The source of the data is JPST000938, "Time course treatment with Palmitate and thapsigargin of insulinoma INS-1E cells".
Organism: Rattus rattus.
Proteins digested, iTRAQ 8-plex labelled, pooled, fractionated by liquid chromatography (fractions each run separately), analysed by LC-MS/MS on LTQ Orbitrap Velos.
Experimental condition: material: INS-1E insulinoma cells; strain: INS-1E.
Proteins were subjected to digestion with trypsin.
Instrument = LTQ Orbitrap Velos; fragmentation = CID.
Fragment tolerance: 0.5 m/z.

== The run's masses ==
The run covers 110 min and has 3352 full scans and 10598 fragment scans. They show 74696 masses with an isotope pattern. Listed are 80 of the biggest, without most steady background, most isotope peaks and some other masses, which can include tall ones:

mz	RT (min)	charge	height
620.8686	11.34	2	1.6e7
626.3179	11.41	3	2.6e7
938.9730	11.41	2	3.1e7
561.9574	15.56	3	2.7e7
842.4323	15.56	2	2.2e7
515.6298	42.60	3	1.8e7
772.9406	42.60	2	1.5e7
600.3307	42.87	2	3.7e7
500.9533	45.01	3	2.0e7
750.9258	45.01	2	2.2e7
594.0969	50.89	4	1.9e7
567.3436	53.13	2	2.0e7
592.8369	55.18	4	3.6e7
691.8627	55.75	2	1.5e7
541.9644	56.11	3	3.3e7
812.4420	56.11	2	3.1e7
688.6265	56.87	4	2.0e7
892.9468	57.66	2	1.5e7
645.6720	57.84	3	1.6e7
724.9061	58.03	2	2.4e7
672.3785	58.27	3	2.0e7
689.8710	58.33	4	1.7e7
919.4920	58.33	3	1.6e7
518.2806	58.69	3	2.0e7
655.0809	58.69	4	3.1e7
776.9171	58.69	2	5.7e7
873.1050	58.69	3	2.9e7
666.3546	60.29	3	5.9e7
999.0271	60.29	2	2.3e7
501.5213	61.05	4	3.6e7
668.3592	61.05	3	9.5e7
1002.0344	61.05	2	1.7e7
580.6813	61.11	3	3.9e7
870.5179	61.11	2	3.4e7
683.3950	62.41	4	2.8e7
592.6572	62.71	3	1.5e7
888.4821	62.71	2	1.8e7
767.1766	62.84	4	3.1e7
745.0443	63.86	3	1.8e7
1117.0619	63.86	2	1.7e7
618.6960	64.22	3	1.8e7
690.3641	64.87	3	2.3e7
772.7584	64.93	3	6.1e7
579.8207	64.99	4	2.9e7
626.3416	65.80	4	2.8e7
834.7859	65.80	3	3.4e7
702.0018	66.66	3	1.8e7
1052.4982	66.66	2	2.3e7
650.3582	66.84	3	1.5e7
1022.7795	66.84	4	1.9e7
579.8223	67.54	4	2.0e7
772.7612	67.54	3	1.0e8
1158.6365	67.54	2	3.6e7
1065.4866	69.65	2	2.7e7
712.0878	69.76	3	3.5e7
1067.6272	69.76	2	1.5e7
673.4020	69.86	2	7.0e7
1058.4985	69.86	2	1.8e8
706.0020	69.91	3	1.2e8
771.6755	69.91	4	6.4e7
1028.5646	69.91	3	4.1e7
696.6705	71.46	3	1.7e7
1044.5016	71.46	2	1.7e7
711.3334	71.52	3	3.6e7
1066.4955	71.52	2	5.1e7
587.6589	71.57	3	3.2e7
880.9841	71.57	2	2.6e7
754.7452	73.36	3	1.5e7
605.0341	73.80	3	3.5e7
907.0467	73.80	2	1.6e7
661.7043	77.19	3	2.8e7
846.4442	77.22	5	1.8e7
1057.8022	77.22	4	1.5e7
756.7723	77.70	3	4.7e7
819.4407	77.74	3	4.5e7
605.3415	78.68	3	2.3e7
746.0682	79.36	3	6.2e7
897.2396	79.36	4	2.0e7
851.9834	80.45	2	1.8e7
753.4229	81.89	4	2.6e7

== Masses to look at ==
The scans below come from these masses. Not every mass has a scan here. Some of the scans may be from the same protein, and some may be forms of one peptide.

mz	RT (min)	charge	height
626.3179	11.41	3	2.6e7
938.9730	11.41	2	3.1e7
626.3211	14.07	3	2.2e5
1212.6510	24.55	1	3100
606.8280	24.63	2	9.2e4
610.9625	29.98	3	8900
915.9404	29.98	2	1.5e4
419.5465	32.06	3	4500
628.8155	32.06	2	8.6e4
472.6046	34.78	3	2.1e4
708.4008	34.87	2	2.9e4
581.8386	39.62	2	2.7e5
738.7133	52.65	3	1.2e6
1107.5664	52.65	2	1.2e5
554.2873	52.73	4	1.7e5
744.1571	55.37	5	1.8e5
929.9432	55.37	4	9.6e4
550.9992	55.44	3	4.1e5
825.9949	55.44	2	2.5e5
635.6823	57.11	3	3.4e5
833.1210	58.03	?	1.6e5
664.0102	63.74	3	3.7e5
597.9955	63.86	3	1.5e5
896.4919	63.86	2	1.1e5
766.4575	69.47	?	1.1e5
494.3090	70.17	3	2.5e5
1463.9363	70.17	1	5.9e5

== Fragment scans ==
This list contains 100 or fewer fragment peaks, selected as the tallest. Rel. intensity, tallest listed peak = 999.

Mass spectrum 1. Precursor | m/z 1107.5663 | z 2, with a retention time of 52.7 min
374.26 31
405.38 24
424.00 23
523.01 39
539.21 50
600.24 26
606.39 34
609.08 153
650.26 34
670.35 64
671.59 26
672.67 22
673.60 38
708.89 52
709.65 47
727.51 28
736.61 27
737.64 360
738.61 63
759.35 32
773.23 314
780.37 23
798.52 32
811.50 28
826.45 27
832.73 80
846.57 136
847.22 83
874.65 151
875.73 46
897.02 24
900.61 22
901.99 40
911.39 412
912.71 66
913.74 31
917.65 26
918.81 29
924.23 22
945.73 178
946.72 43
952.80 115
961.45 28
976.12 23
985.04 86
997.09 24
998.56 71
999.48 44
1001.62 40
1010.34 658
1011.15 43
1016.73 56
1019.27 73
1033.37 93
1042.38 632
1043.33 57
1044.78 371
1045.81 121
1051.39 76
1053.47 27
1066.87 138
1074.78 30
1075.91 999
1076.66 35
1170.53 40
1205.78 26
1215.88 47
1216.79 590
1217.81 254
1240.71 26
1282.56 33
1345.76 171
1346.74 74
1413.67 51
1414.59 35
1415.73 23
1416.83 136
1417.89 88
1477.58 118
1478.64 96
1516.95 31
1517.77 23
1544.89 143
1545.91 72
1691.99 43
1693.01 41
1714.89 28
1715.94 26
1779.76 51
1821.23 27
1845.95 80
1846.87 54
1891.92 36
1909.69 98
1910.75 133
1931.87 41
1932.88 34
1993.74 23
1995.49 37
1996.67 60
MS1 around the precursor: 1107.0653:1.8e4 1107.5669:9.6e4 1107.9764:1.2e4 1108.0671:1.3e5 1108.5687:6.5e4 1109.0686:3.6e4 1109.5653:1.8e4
Candidate: (itraq8)-K(itraq8)HAVGDEAQFEM(ox)DI
How sure: 0.99
Close rivals: none
Ion assignments: 670.35 y5, 798.52 y6, 998.56 y8, 1170.53 y10, 1477.58 y13, 737.64 b1, 874.65 b2, 945.73 b3, 1044.78 b4, 1216.79 b6, 1345.76 b7, 1416.83 b8, 1544.89 b9, 773.23 b9(2+), 1691.99 b10, 911.39 b11(2+), 1042.38 b13(2+), 780.37 y6-H2O, 917.65 a3, 1016.73 a4, 1516.95 a9, 846.57 a2 or b10(2+), 738.61 b1+i, 875.73 b2+i, 946.72 b3+i, 999.48 y8+i, 1045.81 b4+i, 1217.81 b6+i, 1346.74 b7+i, 1417.89 b8+i, 1478.64 y13+i, 1545.91 b9+i, 1693.01 b10+i

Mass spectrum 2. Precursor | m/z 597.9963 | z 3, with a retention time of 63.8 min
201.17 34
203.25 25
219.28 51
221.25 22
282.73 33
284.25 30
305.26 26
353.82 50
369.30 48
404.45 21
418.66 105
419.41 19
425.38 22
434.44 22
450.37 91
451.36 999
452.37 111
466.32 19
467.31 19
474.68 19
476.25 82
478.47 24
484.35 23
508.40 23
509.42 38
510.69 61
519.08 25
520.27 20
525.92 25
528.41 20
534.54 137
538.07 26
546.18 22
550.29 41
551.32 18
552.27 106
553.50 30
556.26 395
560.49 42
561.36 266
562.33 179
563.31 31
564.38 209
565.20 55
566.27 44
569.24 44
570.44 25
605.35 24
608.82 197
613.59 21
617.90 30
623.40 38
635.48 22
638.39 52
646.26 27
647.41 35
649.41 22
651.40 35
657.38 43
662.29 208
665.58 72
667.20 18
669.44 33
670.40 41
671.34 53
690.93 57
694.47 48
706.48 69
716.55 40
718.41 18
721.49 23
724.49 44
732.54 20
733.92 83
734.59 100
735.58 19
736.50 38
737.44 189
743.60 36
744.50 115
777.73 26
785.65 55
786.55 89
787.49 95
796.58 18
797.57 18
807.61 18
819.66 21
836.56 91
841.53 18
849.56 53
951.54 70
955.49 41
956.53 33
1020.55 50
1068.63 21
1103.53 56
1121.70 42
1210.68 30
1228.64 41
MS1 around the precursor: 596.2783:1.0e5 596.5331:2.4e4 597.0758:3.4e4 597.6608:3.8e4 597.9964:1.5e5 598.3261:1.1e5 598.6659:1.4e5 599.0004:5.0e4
Candidate: (itraq8)-LM(ox)EFNLGTDK(itraq8)
How sure: 0.99
Close rivals: none
Ion assignments: 451.36 y1, 724.49 y4, 951.54 y6, 476.25 y6(2+), 694.47 b3, 841.53 b4, 955.49 b5, 1068.63 b6, 649.41 y3-H2O, 706.48 y4-H2O, 662.29 b9-H2O(2+), 452.37 y1+i

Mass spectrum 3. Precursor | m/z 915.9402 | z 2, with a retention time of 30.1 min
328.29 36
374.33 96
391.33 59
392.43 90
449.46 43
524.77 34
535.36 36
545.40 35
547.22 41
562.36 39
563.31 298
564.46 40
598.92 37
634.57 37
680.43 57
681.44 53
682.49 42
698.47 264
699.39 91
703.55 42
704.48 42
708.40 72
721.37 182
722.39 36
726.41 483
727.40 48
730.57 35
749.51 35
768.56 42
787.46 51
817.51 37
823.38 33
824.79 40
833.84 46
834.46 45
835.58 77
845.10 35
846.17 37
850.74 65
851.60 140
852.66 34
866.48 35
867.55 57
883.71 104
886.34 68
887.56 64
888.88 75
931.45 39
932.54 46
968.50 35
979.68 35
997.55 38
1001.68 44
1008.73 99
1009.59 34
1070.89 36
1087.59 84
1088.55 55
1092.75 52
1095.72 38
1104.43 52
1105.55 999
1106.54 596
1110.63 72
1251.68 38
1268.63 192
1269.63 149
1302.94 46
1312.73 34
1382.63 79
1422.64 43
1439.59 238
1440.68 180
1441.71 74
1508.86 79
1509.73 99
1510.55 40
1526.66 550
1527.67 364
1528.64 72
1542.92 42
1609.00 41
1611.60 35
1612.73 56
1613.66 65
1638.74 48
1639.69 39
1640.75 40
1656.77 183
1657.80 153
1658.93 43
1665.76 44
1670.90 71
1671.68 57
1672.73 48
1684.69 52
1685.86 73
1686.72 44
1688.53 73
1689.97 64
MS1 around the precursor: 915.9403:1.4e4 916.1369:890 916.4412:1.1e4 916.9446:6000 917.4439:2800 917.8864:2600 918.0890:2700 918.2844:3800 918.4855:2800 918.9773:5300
Candidate: (itraq8)-SGNYPSSLSNETDR
How sure: 0.99
Close rivals: none
Ion assignments: 391.33 y3, 721.37 y6, 834.46 y7, 1105.55 y10, 1268.63 y11, 1382.63 y12, 1439.59 y13, 392.43 b1, 563.31 b3, 726.41 b4, 823.38 b5, 997.55 b7, 1110.63 b8, 1656.77 b13, 374.33 y3-NH3, 1087.59 y10-H2O, 1251.68 y11-NH3, 545.40 b3-H2O, 708.40 b4-H2O, 1638.74 b13-H2O, 535.36 a3, 698.47 a4, 564.46 b3+i, 722.39 y6+i, 727.40 b4+i, 1106.54 y10+i, 1269.63 y11+i, 1657.80 b13+i

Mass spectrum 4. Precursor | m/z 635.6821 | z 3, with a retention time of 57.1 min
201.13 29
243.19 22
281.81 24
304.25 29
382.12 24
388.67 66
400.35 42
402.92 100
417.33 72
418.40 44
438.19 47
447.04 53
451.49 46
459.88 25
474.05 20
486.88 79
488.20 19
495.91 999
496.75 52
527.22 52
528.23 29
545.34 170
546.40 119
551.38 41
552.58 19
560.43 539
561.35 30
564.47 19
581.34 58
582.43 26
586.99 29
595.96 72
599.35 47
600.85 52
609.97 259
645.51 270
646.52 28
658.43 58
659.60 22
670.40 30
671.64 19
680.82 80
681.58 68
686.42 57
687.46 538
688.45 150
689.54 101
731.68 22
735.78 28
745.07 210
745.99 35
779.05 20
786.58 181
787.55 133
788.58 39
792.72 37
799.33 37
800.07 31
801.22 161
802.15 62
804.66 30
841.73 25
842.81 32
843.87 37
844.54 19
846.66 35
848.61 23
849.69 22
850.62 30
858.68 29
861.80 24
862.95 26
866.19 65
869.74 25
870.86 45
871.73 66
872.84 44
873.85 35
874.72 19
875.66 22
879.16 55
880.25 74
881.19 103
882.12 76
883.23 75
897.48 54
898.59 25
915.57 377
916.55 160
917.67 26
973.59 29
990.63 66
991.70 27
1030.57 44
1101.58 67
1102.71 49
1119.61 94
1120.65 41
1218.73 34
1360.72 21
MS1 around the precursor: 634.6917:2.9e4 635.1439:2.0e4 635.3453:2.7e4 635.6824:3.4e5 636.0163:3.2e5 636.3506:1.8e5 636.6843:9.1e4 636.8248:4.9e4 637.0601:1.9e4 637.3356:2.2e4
Candidate: (itraq8)-TRLEADEVAAQLER
How sure: 0.99
Close rivals: none
Ion assignments: 304.25 y2, 417.33 y3, 545.34 y4, 687.46 y6, 915.57 y8, 1030.57 y9, 1101.58 y10, 804.66 b4, 402.92 b4(2+), 875.66 b5, 990.63 b6, 495.91 b6(2+), 1119.61 b7, 560.43 b7(2+), 1218.73 b8, 609.97 b8(2+), 645.51 b9(2+), 1360.72 b10, 680.82 b10(2+), 745.07 b11(2+), 801.22 b12(2+), 599.35 y5-NH3, 670.40 y6-NH3, 973.59 b6-NH3, 786.58 y7 or b4-H2O, 688.45 y6+i, 916.55 y8+i, 991.70 b6+i, 1102.71 y10+i, 1120.65 b7+i

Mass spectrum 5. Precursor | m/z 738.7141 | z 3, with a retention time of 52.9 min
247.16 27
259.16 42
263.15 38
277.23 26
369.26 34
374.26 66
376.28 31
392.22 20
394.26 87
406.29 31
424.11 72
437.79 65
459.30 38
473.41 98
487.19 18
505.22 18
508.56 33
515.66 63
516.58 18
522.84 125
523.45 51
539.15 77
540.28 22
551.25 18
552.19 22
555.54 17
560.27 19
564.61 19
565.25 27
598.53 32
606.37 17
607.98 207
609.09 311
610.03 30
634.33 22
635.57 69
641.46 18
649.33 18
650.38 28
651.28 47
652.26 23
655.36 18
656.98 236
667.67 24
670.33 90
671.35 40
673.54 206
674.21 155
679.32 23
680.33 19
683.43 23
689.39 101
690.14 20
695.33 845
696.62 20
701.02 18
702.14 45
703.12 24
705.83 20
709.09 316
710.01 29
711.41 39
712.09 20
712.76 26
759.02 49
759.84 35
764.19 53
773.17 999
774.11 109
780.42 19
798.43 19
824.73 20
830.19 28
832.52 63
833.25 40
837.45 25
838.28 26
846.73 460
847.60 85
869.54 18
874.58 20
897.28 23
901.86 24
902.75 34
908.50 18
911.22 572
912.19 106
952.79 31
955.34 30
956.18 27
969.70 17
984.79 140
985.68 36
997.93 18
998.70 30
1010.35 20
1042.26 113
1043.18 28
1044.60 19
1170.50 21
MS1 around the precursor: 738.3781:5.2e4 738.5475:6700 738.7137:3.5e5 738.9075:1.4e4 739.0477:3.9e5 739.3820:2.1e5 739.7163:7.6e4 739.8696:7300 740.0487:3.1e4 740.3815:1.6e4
Same neutral mass as scan 1, at another charge and at about the same time. Shared peaks include scan 1's b9(2+), b11(2+), b13(2+), y5 and y10.
Candidate: (itraq8)-K(itraq8)HAVGDEAQFEM(ox)DI
How sure: 0.99
Close rivals: none
Ion assignments: 247.16 y2, 394.26 y3, 670.33 y5, 1170.50 y10, 522.84 b4(2+), 609.09 b6(2+), 673.54 b7(2+), 709.09 b8(2+), 773.17 b9(2+), 911.22 b11(2+), 607.98 b11(3+), 984.79 b12(2+), 656.98 b12(3+), 1042.26 b13(2+), 695.33 b13(3+), 473.41 b3(2+) or b8(3+), 689.39 b13-H2O(3+) or b13-NH3(3+), 846.73 b10(2+) or a2, 671.35 y5+i

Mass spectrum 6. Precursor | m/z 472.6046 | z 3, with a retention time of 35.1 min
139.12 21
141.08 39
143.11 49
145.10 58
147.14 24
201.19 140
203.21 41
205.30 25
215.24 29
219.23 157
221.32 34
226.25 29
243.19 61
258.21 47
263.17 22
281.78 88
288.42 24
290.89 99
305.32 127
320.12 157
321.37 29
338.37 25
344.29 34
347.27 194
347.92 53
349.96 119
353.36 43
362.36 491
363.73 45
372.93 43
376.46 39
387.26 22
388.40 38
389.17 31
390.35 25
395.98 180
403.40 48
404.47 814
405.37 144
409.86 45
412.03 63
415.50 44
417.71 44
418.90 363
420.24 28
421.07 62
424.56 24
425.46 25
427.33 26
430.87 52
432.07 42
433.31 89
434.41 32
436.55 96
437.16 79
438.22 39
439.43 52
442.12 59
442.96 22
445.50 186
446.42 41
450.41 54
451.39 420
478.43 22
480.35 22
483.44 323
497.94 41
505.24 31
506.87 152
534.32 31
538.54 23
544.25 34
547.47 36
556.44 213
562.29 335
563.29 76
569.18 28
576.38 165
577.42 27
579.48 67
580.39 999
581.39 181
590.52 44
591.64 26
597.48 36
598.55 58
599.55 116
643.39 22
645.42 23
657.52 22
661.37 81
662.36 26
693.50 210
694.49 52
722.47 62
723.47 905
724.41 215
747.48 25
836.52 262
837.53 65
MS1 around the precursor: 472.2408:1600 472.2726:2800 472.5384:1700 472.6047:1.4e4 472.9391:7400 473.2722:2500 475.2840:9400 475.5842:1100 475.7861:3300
Candidate: (itraq8)-VGDM(ox)LEK(itraq8)
How sure: 0.99
Close rivals: none
Ion assignments: 451.39 y1, 580.39 y2, 290.89 y2(2+), 693.50 y3, 347.27 y3(2+), 506.87 y6(2+), 404.47 b1, 576.38 b3, 723.47 b4, 362.36 b4(2+), 836.52 b5, 418.90 b5(2+), 483.44 b6(2+), 433.31 a2 or y1-H2O, 405.37 b1+i, 577.42 b3+i, 581.39 y2+i, 694.49 y3+i, 724.41 b4+i, 837.53 b5+i

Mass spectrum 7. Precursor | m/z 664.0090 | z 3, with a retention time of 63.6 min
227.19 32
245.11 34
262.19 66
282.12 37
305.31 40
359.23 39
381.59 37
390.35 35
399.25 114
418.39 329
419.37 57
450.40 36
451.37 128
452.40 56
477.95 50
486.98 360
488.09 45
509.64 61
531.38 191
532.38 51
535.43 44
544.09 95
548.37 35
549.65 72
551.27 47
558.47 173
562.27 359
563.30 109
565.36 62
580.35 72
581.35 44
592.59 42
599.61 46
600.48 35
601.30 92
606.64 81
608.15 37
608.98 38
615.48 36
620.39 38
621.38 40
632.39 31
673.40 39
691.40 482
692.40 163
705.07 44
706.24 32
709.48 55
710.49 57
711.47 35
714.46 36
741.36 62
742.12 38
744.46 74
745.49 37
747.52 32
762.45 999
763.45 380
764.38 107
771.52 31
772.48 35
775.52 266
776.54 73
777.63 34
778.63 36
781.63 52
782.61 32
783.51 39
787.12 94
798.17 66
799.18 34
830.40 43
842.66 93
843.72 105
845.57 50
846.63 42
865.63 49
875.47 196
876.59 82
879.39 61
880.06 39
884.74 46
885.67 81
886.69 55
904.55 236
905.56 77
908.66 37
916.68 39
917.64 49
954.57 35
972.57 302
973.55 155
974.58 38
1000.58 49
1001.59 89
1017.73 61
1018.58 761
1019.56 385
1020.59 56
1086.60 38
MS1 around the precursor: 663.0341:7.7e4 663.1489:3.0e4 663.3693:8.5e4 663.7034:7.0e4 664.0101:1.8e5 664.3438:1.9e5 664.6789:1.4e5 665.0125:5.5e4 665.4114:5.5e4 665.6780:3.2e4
Candidate: (itraq8)-ILEDENPLAEYHSR
How sure: 0.99
Close rivals: none
Ion assignments: 262.19 y2, 399.25 y3, 562.27 y4, 691.40 y5, 762.45 y6, 875.47 y7, 972.57 y8, 486.98 y8(2+), 1086.60 y9, 544.09 y9(2+), 787.12 y13(2+), 418.39 b1, 531.38 b2, 775.52 b4, 904.55 b5, 1018.58 b6, 558.47 b7(2+), 673.40 y5-H2O, 1000.58 b6-H2O, 1001.59 b6-NH3, 390.35 a1, 419.37 b1+i, 532.38 b2+i, 563.30 y4+i, 692.40 y5+i, 763.45 y6+i, 776.54 b4+i, 905.56 b5+i, 973.55 y8+i, 1019.56 b6+i

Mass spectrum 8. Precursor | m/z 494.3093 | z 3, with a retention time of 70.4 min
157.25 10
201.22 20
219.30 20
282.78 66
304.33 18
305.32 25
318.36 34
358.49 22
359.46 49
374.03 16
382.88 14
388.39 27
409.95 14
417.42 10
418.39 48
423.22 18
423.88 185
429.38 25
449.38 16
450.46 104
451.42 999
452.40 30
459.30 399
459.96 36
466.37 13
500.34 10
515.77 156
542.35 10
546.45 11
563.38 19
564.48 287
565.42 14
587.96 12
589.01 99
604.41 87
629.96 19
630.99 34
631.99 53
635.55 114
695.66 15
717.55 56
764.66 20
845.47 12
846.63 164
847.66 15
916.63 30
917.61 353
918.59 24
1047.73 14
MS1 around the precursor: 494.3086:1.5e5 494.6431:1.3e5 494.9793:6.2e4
Candidate: (itraq8)-IADIEALK(itraq8)
How sure: 0.65
Close rivals: (itraq8)-LADLEALK(itraq8) (prob. 0.35)
Ion assignments (best match): 451.42 y1, 564.48 y2, 282.78 y2(2+), 635.55 y3, 318.36 y3(2+), 764.66 y4, 418.39 b1, 604.41 b3, 717.55 b4, 359.46 b4(2+), 846.63 b5, 423.88 b5(2+), 917.61 b6, 459.30 b6(2+), 515.77 b7(2+), 450.46 b6-H2O(2+), 452.40 y1+i, 565.42 y2+i, 847.66 b5+i, 918.59 b6+i

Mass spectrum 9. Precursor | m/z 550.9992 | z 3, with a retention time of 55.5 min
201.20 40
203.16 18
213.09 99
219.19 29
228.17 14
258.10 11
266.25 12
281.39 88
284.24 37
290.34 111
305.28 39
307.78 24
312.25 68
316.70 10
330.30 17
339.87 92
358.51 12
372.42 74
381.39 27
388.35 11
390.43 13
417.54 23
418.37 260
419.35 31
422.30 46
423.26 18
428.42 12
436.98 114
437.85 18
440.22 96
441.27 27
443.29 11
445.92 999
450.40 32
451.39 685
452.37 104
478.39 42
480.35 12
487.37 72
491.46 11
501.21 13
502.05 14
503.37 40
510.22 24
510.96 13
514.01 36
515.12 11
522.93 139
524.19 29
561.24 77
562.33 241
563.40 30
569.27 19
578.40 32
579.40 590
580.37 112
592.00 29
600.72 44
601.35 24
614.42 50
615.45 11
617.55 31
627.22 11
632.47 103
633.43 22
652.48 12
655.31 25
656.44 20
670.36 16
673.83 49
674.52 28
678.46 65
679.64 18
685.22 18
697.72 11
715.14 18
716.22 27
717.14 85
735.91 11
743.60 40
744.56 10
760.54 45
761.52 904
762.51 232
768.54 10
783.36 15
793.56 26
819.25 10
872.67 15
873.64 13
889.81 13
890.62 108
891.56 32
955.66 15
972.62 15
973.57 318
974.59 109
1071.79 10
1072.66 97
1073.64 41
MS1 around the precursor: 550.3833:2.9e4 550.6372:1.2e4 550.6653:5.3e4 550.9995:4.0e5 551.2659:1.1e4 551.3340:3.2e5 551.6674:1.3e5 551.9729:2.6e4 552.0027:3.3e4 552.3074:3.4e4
Candidate: (itraq8)-LLTEPDVQK(itraq8)
How sure: 0.99
Close rivals: none
Ion assignments: 451.39 y1, 579.40 y2, 290.34 y2(2+), 678.46 y3, 339.87 y3(2+), 793.56 y4, 890.62 y5, 445.92 y5(2+), 617.55 y8(2+), 418.37 b1, 632.47 b3, 761.52 b4, 381.39 b4(2+), 973.57 b6, 487.37 b6(2+), 1072.66 b7, 562.33 y2-NH3, 436.98 y5-H2O(2+), 614.42 b3-H2O, 503.37 a2, 419.35 b1+i, 452.37 y1+i, 563.40 y2-NH3+i, 580.37 y2+i, 615.45 b3-H2O+i, 633.43 b3+i, 679.64 y3+i, 762.51 b4+i, 891.56 y5+i, 974.59 b6+i, 1073.64 b7+i

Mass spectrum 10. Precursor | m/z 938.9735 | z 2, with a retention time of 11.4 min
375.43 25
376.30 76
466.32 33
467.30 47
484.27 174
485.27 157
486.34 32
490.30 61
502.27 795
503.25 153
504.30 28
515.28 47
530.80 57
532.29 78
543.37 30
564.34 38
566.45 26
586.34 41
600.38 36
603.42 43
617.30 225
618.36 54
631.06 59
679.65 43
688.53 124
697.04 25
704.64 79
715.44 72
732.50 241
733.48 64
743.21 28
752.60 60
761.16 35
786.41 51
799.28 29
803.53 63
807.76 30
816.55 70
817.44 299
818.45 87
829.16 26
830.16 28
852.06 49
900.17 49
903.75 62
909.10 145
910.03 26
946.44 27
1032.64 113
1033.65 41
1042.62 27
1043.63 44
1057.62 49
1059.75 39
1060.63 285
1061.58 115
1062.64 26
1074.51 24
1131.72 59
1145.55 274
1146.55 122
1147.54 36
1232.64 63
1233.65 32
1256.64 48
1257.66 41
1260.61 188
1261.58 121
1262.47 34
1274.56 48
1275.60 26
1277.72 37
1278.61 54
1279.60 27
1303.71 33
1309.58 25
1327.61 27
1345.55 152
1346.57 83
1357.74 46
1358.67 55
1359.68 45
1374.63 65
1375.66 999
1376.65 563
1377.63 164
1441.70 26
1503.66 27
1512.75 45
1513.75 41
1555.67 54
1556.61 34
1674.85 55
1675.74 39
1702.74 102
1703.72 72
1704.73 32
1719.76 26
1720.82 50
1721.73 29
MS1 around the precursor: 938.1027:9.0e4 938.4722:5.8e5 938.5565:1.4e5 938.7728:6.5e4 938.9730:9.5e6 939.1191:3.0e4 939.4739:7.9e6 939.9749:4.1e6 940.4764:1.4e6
Candidate: (itraq8)-ARAEAQEAEDQQAR
How sure: 0.99
Close rivals: none
Ion assignments: 502.27 y4, 617.30 y5, 817.44 y7, 946.44 y8, 1074.51 y9, 1145.55 y10, 1274.56 y11, 1345.55 y12, 376.30 b1, 532.29 b2, 603.42 b3, 732.50 b4, 803.53 b5, 1060.63 b7, 1131.72 b8, 1260.61 b9, 1375.66 b10, 688.53 b10(2+), 1503.66 b11, 1702.74 b13, 484.27 y4-H2O, 799.28 y7-H2O, 1256.64 y11-H2O, 1327.61 y12-H2O, 515.28 b2-NH3, 586.34 b3-NH3, 715.44 b4-NH3, 786.41 b5-NH3, 1042.62 b7-H2O, 1043.63 b7-NH3, 1357.74 b10-H2O, 1358.67 b10-NH3, 1032.64 a7, 1232.64 a9, 1674.85 a13, 503.25 y4+i, 618.36 y5+i, 733.48 b4+i, 818.45 y7+i, 1061.58 b7+i, 1146.55 y10+i, 1257.66 y11-H2O+i, 1261.58 b9+i, 1275.60 y11+i, 1346.57 y12+i, 1359.68 b10-NH3+i, 1376.65 b10+i, 1703.72 b13+i

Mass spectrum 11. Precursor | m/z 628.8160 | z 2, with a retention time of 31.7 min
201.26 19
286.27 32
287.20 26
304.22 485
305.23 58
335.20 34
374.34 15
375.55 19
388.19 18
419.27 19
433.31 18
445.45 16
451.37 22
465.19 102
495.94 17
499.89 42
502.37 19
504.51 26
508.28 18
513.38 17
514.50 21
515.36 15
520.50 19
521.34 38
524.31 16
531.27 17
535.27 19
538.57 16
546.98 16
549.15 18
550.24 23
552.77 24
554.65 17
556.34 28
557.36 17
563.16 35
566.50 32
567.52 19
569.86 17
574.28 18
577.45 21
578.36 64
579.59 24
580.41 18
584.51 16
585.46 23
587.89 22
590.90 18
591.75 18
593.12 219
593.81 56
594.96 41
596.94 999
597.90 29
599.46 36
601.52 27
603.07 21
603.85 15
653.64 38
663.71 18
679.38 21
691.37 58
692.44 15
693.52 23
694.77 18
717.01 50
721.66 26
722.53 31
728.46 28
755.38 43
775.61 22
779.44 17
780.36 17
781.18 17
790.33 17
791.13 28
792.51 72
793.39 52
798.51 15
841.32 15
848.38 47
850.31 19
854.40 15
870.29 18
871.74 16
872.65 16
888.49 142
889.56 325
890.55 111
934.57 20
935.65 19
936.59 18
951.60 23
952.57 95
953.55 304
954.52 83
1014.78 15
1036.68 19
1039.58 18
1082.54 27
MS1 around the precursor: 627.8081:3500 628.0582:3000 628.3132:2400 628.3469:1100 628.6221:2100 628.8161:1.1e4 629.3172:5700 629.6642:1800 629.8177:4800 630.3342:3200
Candidate: (itraq8)-C(cam)ILM(ox)DER
How sure: 0.99
Close rivals: none
Ion assignments: 304.22 y2, 679.38 y5, 792.51 y6, 465.19 b1, 578.36 b2, 691.37 b3, 953.55 b5, 1082.54 b6, 286.27 y2-H2O, 550.24 a2, 692.44 b3+i, 954.52 b5+i

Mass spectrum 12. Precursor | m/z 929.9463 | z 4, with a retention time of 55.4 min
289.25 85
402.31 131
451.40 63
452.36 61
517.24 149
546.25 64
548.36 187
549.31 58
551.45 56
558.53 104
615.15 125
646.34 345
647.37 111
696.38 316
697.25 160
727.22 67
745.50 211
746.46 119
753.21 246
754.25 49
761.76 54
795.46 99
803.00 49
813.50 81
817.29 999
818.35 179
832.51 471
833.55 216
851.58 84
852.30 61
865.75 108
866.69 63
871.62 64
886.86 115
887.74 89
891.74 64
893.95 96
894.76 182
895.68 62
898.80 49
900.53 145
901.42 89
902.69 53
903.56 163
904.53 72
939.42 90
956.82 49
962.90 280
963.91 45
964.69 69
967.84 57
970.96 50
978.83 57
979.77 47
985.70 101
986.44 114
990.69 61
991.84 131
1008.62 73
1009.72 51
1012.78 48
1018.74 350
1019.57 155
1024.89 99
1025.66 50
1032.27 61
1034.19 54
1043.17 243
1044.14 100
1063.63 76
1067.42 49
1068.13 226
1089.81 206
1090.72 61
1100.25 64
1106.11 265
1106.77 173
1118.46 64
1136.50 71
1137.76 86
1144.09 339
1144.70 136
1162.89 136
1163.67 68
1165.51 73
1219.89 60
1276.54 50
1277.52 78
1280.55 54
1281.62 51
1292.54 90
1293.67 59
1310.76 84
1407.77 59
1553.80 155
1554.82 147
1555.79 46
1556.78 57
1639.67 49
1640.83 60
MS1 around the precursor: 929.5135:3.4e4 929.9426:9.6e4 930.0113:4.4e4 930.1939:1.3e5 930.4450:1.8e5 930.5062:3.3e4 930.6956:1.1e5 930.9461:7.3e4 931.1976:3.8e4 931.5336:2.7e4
Candidate: (itraq8)-LRPVHAHLYLQPGM(ox)EDGSDDM(ox)DASVEDIGGR
How sure: 0.99
Close rivals: none
Ion assignments: 289.25 y3, 402.31 y4, 517.24 y5, 646.34 y6, 745.50 y7, 832.51 y8, 903.56 y9, 1018.74 y10, 1165.51 y11, 1280.55 y12, 1043.17 y20(2+), 978.83 b6, 558.53 b7(2+), 615.15 b8(2+), 696.38 b9(2+), 753.21 b10(2+), 817.29 b11(2+), 865.75 b12(2+), 1032.27 b15(2+), 1089.81 b16(2+), 813.50 b19(3+), 851.58 b20(3+), 900.53 b21(3+), 1407.77 b22(2+), 991.84 b24(3+), 1024.89 b25(3+), 1106.11 b27(3+), 647.37 y6+i, 746.46 y7+i, 833.55 y8+i, 904.53 y9+i, 1019.57 y10+i, 1281.62 y12+i

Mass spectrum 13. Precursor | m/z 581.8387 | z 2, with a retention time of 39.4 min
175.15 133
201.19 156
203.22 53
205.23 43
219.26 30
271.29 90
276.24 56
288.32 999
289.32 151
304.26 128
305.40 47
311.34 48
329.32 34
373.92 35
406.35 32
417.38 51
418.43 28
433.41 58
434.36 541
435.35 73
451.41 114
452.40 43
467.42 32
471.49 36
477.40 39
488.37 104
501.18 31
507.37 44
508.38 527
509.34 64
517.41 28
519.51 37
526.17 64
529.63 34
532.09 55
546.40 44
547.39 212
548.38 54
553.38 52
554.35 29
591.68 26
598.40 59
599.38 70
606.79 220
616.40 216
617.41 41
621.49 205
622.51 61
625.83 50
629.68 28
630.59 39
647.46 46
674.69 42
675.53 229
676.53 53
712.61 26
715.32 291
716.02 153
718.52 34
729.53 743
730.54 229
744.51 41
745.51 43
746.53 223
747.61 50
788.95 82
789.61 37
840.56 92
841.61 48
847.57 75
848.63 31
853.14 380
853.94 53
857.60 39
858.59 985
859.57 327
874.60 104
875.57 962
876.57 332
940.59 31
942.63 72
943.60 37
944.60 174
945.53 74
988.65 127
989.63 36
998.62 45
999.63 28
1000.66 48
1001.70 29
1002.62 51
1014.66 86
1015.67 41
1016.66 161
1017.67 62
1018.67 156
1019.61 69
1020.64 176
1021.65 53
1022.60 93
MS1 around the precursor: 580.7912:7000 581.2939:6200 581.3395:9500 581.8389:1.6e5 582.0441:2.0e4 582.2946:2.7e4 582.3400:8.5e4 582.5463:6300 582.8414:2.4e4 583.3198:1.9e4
Candidate: (itraq8)-ELQAEIR
How sure: 0.30
Close rivals: (itraq8)-ELQAELR (prob. 0.30); (itraq8)-EIQAEIR (prob. 0.30)
Ion assignments (best match): 175.15 y1, 288.32 y2, 417.38 y3, 488.37 y4, 616.40 y5, 729.53 y6, 434.36 b1, 547.39 b2, 675.53 b3, 746.53 b4, 875.57 b5, 988.65 b6, 271.29 y2-NH3, 598.40 y5-H2O, 599.38 y5-NH3, 857.60 b5-H2O, 406.35 a1, 519.51 a2, 647.46 a3, 847.57 a5, 435.35 b1+i, 548.38 b2+i, 617.41 y5+i, 676.53 b3+i, 730.54 y6+i, 747.61 b4+i, 876.57 b5+i, 989.63 b6+i

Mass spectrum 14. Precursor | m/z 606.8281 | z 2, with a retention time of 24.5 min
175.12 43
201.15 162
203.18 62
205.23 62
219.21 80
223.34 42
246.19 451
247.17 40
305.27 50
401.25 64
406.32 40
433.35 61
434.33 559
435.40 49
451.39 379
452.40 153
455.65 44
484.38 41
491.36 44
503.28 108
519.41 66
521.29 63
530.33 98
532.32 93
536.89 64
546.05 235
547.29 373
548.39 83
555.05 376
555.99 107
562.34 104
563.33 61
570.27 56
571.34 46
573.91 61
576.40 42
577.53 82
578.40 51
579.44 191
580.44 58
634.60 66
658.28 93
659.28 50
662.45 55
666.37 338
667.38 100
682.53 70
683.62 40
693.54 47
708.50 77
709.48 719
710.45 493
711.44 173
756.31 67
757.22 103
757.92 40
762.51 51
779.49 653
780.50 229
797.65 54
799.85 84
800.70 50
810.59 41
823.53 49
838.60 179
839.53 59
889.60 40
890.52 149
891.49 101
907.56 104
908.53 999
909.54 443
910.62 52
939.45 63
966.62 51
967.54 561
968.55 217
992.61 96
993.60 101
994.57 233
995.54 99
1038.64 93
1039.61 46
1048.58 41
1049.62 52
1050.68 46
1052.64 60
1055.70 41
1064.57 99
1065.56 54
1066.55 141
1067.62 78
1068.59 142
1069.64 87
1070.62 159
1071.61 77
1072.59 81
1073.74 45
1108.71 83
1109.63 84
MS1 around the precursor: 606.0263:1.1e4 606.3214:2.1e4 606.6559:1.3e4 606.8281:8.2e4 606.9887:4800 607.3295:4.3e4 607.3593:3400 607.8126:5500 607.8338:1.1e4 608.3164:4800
Candidate: (itraq8)-ELYQEAR
How sure: 0.95
Close rivals: none
Ion assignments: 175.12 y1, 246.19 y2, 503.28 y4, 666.37 y5, 779.49 y6, 434.33 b1, 547.29 b2, 838.60 b4, 967.54 b5, 1038.64 b6, 762.51 y6-NH3, 406.32 a1, 519.41 a2, 682.53 a3, 435.40 b1+i, 548.39 b2+i, 667.38 y5+i, 780.50 y6+i, 839.53 b4+i, 968.55 b5+i, 1039.61 b6+i

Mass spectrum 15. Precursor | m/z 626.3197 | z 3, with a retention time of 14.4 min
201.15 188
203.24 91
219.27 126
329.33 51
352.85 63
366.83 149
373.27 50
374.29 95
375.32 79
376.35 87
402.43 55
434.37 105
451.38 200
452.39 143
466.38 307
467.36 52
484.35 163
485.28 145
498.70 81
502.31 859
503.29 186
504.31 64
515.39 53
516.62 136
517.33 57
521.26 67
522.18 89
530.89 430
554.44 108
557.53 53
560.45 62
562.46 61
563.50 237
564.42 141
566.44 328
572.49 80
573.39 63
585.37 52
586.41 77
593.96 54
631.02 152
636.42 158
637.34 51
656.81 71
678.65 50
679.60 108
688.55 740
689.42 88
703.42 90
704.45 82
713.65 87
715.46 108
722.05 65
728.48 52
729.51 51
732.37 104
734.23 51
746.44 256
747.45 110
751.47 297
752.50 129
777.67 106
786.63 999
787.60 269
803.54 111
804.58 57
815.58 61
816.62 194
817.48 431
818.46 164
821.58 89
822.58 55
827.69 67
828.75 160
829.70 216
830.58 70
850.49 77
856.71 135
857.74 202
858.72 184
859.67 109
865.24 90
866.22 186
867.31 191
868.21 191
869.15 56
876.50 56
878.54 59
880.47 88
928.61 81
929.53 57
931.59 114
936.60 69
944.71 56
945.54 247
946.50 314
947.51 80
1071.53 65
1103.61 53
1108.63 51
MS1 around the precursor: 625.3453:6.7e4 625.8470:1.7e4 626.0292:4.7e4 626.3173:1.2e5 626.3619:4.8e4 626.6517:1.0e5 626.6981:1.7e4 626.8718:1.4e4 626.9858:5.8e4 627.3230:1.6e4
Same neutral mass as scan 10, at another charge, but 3 min later. Shared peaks include that scan's b1, b4, b5, b10(2+), y4, y7 and y8.
Candidate: (itraq8)-ARAEAQEAEDQQAR
How sure: 0.99
Close rivals: none
Ion assignments: 374.29 y3, 502.31 y4, 746.44 y6, 817.48 y7, 946.50 y8, 751.47 y13(2+), 376.35 b1, 732.37 b4, 366.83 b4(2+), 803.54 b5, 402.43 b5(2+), 931.59 b6, 466.38 b6(2+), 530.89 b7(2+), 566.44 b8(2+), 631.02 b9(2+), 688.55 b10(2+), 816.62 b12(2+), 484.35 y4-H2O, 728.48 y6-H2O, 515.39 b2-NH3, 585.37 b3-H2O, 586.41 b3-NH3, 715.46 b4-NH3, 679.60 b10-H2O(2+), 503.29 y4+i, 747.45 y6+i, 804.58 b5+i, 818.46 y7+i, 947.51 y8+i

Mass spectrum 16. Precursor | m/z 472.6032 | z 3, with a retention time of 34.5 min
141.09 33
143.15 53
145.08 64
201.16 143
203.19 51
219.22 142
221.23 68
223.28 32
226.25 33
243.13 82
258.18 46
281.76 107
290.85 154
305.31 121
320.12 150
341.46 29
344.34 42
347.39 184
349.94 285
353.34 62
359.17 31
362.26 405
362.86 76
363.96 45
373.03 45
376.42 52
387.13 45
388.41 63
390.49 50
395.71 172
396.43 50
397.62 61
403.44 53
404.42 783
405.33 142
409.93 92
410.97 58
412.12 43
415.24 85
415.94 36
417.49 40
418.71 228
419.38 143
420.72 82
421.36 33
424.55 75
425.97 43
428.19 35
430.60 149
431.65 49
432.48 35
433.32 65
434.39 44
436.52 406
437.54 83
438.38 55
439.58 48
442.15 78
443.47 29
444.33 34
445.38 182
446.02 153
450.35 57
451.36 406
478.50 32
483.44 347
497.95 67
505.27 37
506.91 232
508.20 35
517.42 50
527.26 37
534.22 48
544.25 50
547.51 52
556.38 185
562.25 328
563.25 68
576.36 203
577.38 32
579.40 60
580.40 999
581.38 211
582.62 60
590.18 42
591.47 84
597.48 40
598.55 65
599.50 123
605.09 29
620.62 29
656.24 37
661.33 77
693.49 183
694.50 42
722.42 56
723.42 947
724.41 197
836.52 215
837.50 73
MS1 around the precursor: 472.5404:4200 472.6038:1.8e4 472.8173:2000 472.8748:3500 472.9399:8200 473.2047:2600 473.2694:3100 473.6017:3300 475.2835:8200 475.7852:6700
Same precursor as scan 6. Shared peaks include that scan's b5(2+), b6(2+), y1, y2, y2(2+), y3, y3(2+) and y6(2+).
Candidate: (itraq8)-VGDM(ox)LEK(itraq8)
How sure: 0.98
Close rivals: none
Ion assignments: 451.36 y1, 580.40 y2, 290.85 y2(2+), 693.49 y3, 347.39 y3(2+), 420.72 y4(2+), 506.91 y6(2+), 404.42 b1, 576.36 b3, 723.42 b4, 362.26 b4(2+), 836.52 b5, 418.71 b5(2+), 483.44 b6(2+), 409.93 b5-H2O(2+), 405.33 b1+i, 577.38 b3+i, 581.38 y2+i, 694.50 y3+i, 724.41 b4+i, 837.50 b5+i

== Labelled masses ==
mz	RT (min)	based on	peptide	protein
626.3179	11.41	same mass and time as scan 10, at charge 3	(itraq8)-ARAEAQEAEDQQAR	Pcsk1n
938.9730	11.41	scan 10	(itraq8)-ARAEAQEAEDQQAR	Pcsk1n
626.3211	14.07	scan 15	(itraq8)-ARAEAQEAEDQQAR	Pcsk1n
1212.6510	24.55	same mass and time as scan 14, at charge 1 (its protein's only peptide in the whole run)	(itraq8)-ELYQEAR	Mtx1 (rests on one peptide)
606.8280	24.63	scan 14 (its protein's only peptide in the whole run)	(itraq8)-ELYQEAR	Mtx1 (rests on one peptide)
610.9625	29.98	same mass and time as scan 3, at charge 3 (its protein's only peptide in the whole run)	(itraq8)-SGNYPSSLSNETDR	Lancl2 (rests on one peptide)
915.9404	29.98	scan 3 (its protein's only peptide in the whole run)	(itraq8)-SGNYPSSLSNETDR	Lancl2 (rests on one peptide)
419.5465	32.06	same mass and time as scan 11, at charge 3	(itraq8)-C(cam)ILM(ox)DER	Usp34
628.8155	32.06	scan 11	(itraq8)-C(cam)ILM(ox)DER	Usp34
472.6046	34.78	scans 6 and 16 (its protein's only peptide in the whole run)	(itraq8)-VGDM(ox)LEK(itraq8)	Pcid2 (rests on one peptide)
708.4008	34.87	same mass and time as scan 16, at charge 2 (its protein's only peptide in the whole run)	(itraq8)-VGDM(ox)LEK(itraq8)	Pcid2 (rests on one peptide)
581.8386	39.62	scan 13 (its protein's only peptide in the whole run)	(itraq8)-ELQAEIR (I or L uncertain)	Cep250 (rests on one peptide)
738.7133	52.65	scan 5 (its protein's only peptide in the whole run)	(itraq8)-K(itraq8)HAVGDEAQFEM(ox)DI	Eif4ebp2 (rests on one peptide)
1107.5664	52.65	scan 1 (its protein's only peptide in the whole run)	(itraq8)-K(itraq8)HAVGDEAQFEM(ox)DI	Eif4ebp2 (rests on one peptide)
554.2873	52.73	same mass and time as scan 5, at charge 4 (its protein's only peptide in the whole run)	(itraq8)-K(itraq8)HAVGDEAQFEM(ox)DI	Eif4ebp2 (rests on one peptide)
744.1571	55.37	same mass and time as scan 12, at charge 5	(itraq8)-LRPVHAHLYLQPGM(ox)EDGSDDM(ox)DASVEDIGGR	Usp34
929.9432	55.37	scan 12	(itraq8)-LRPVHAHLYLQPGM(ox)EDGSDDM(ox)DASVEDIGGR	Usp34
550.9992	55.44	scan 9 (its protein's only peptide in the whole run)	(itraq8)-LLTEPDVQK(itraq8)	Nbeal2 (rests on one peptide)
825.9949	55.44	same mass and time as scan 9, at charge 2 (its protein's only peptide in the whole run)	(itraq8)-LLTEPDVQK(itraq8)	Nbeal2 (rests on one peptide)
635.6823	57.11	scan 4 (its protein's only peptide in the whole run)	(itraq8)-TRLEADEVAAQLER	Odf2 (rests on one peptide)
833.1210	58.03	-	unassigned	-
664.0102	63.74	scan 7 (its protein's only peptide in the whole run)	(itraq8)-ILEDENPLAEYHSR	Trip4 (rests on one peptide)
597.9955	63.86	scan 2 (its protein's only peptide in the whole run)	(itraq8)-LM(ox)EFNLGTDK(itraq8)	Exoc5 (rests on one peptide)
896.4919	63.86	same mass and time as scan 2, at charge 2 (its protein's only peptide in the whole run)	(itraq8)-LM(ox)EFNLGTDK(itraq8)	Exoc5 (rests on one peptide)
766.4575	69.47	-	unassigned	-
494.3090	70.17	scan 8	(itraq8)-IADIEALK(itraq8) (I or L uncertain)	Usp34
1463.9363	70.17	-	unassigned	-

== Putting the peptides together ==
- Scans 8, 11 and 12: 3 peptides of Ubiquitin carboxyl-terminal hydrolase 34 (Usp34, A0A8I5ZVK3, Rattus norvegicus). These scans cover residues 614-621, 2425-2455 and 3260-3266 of its 3583 residues.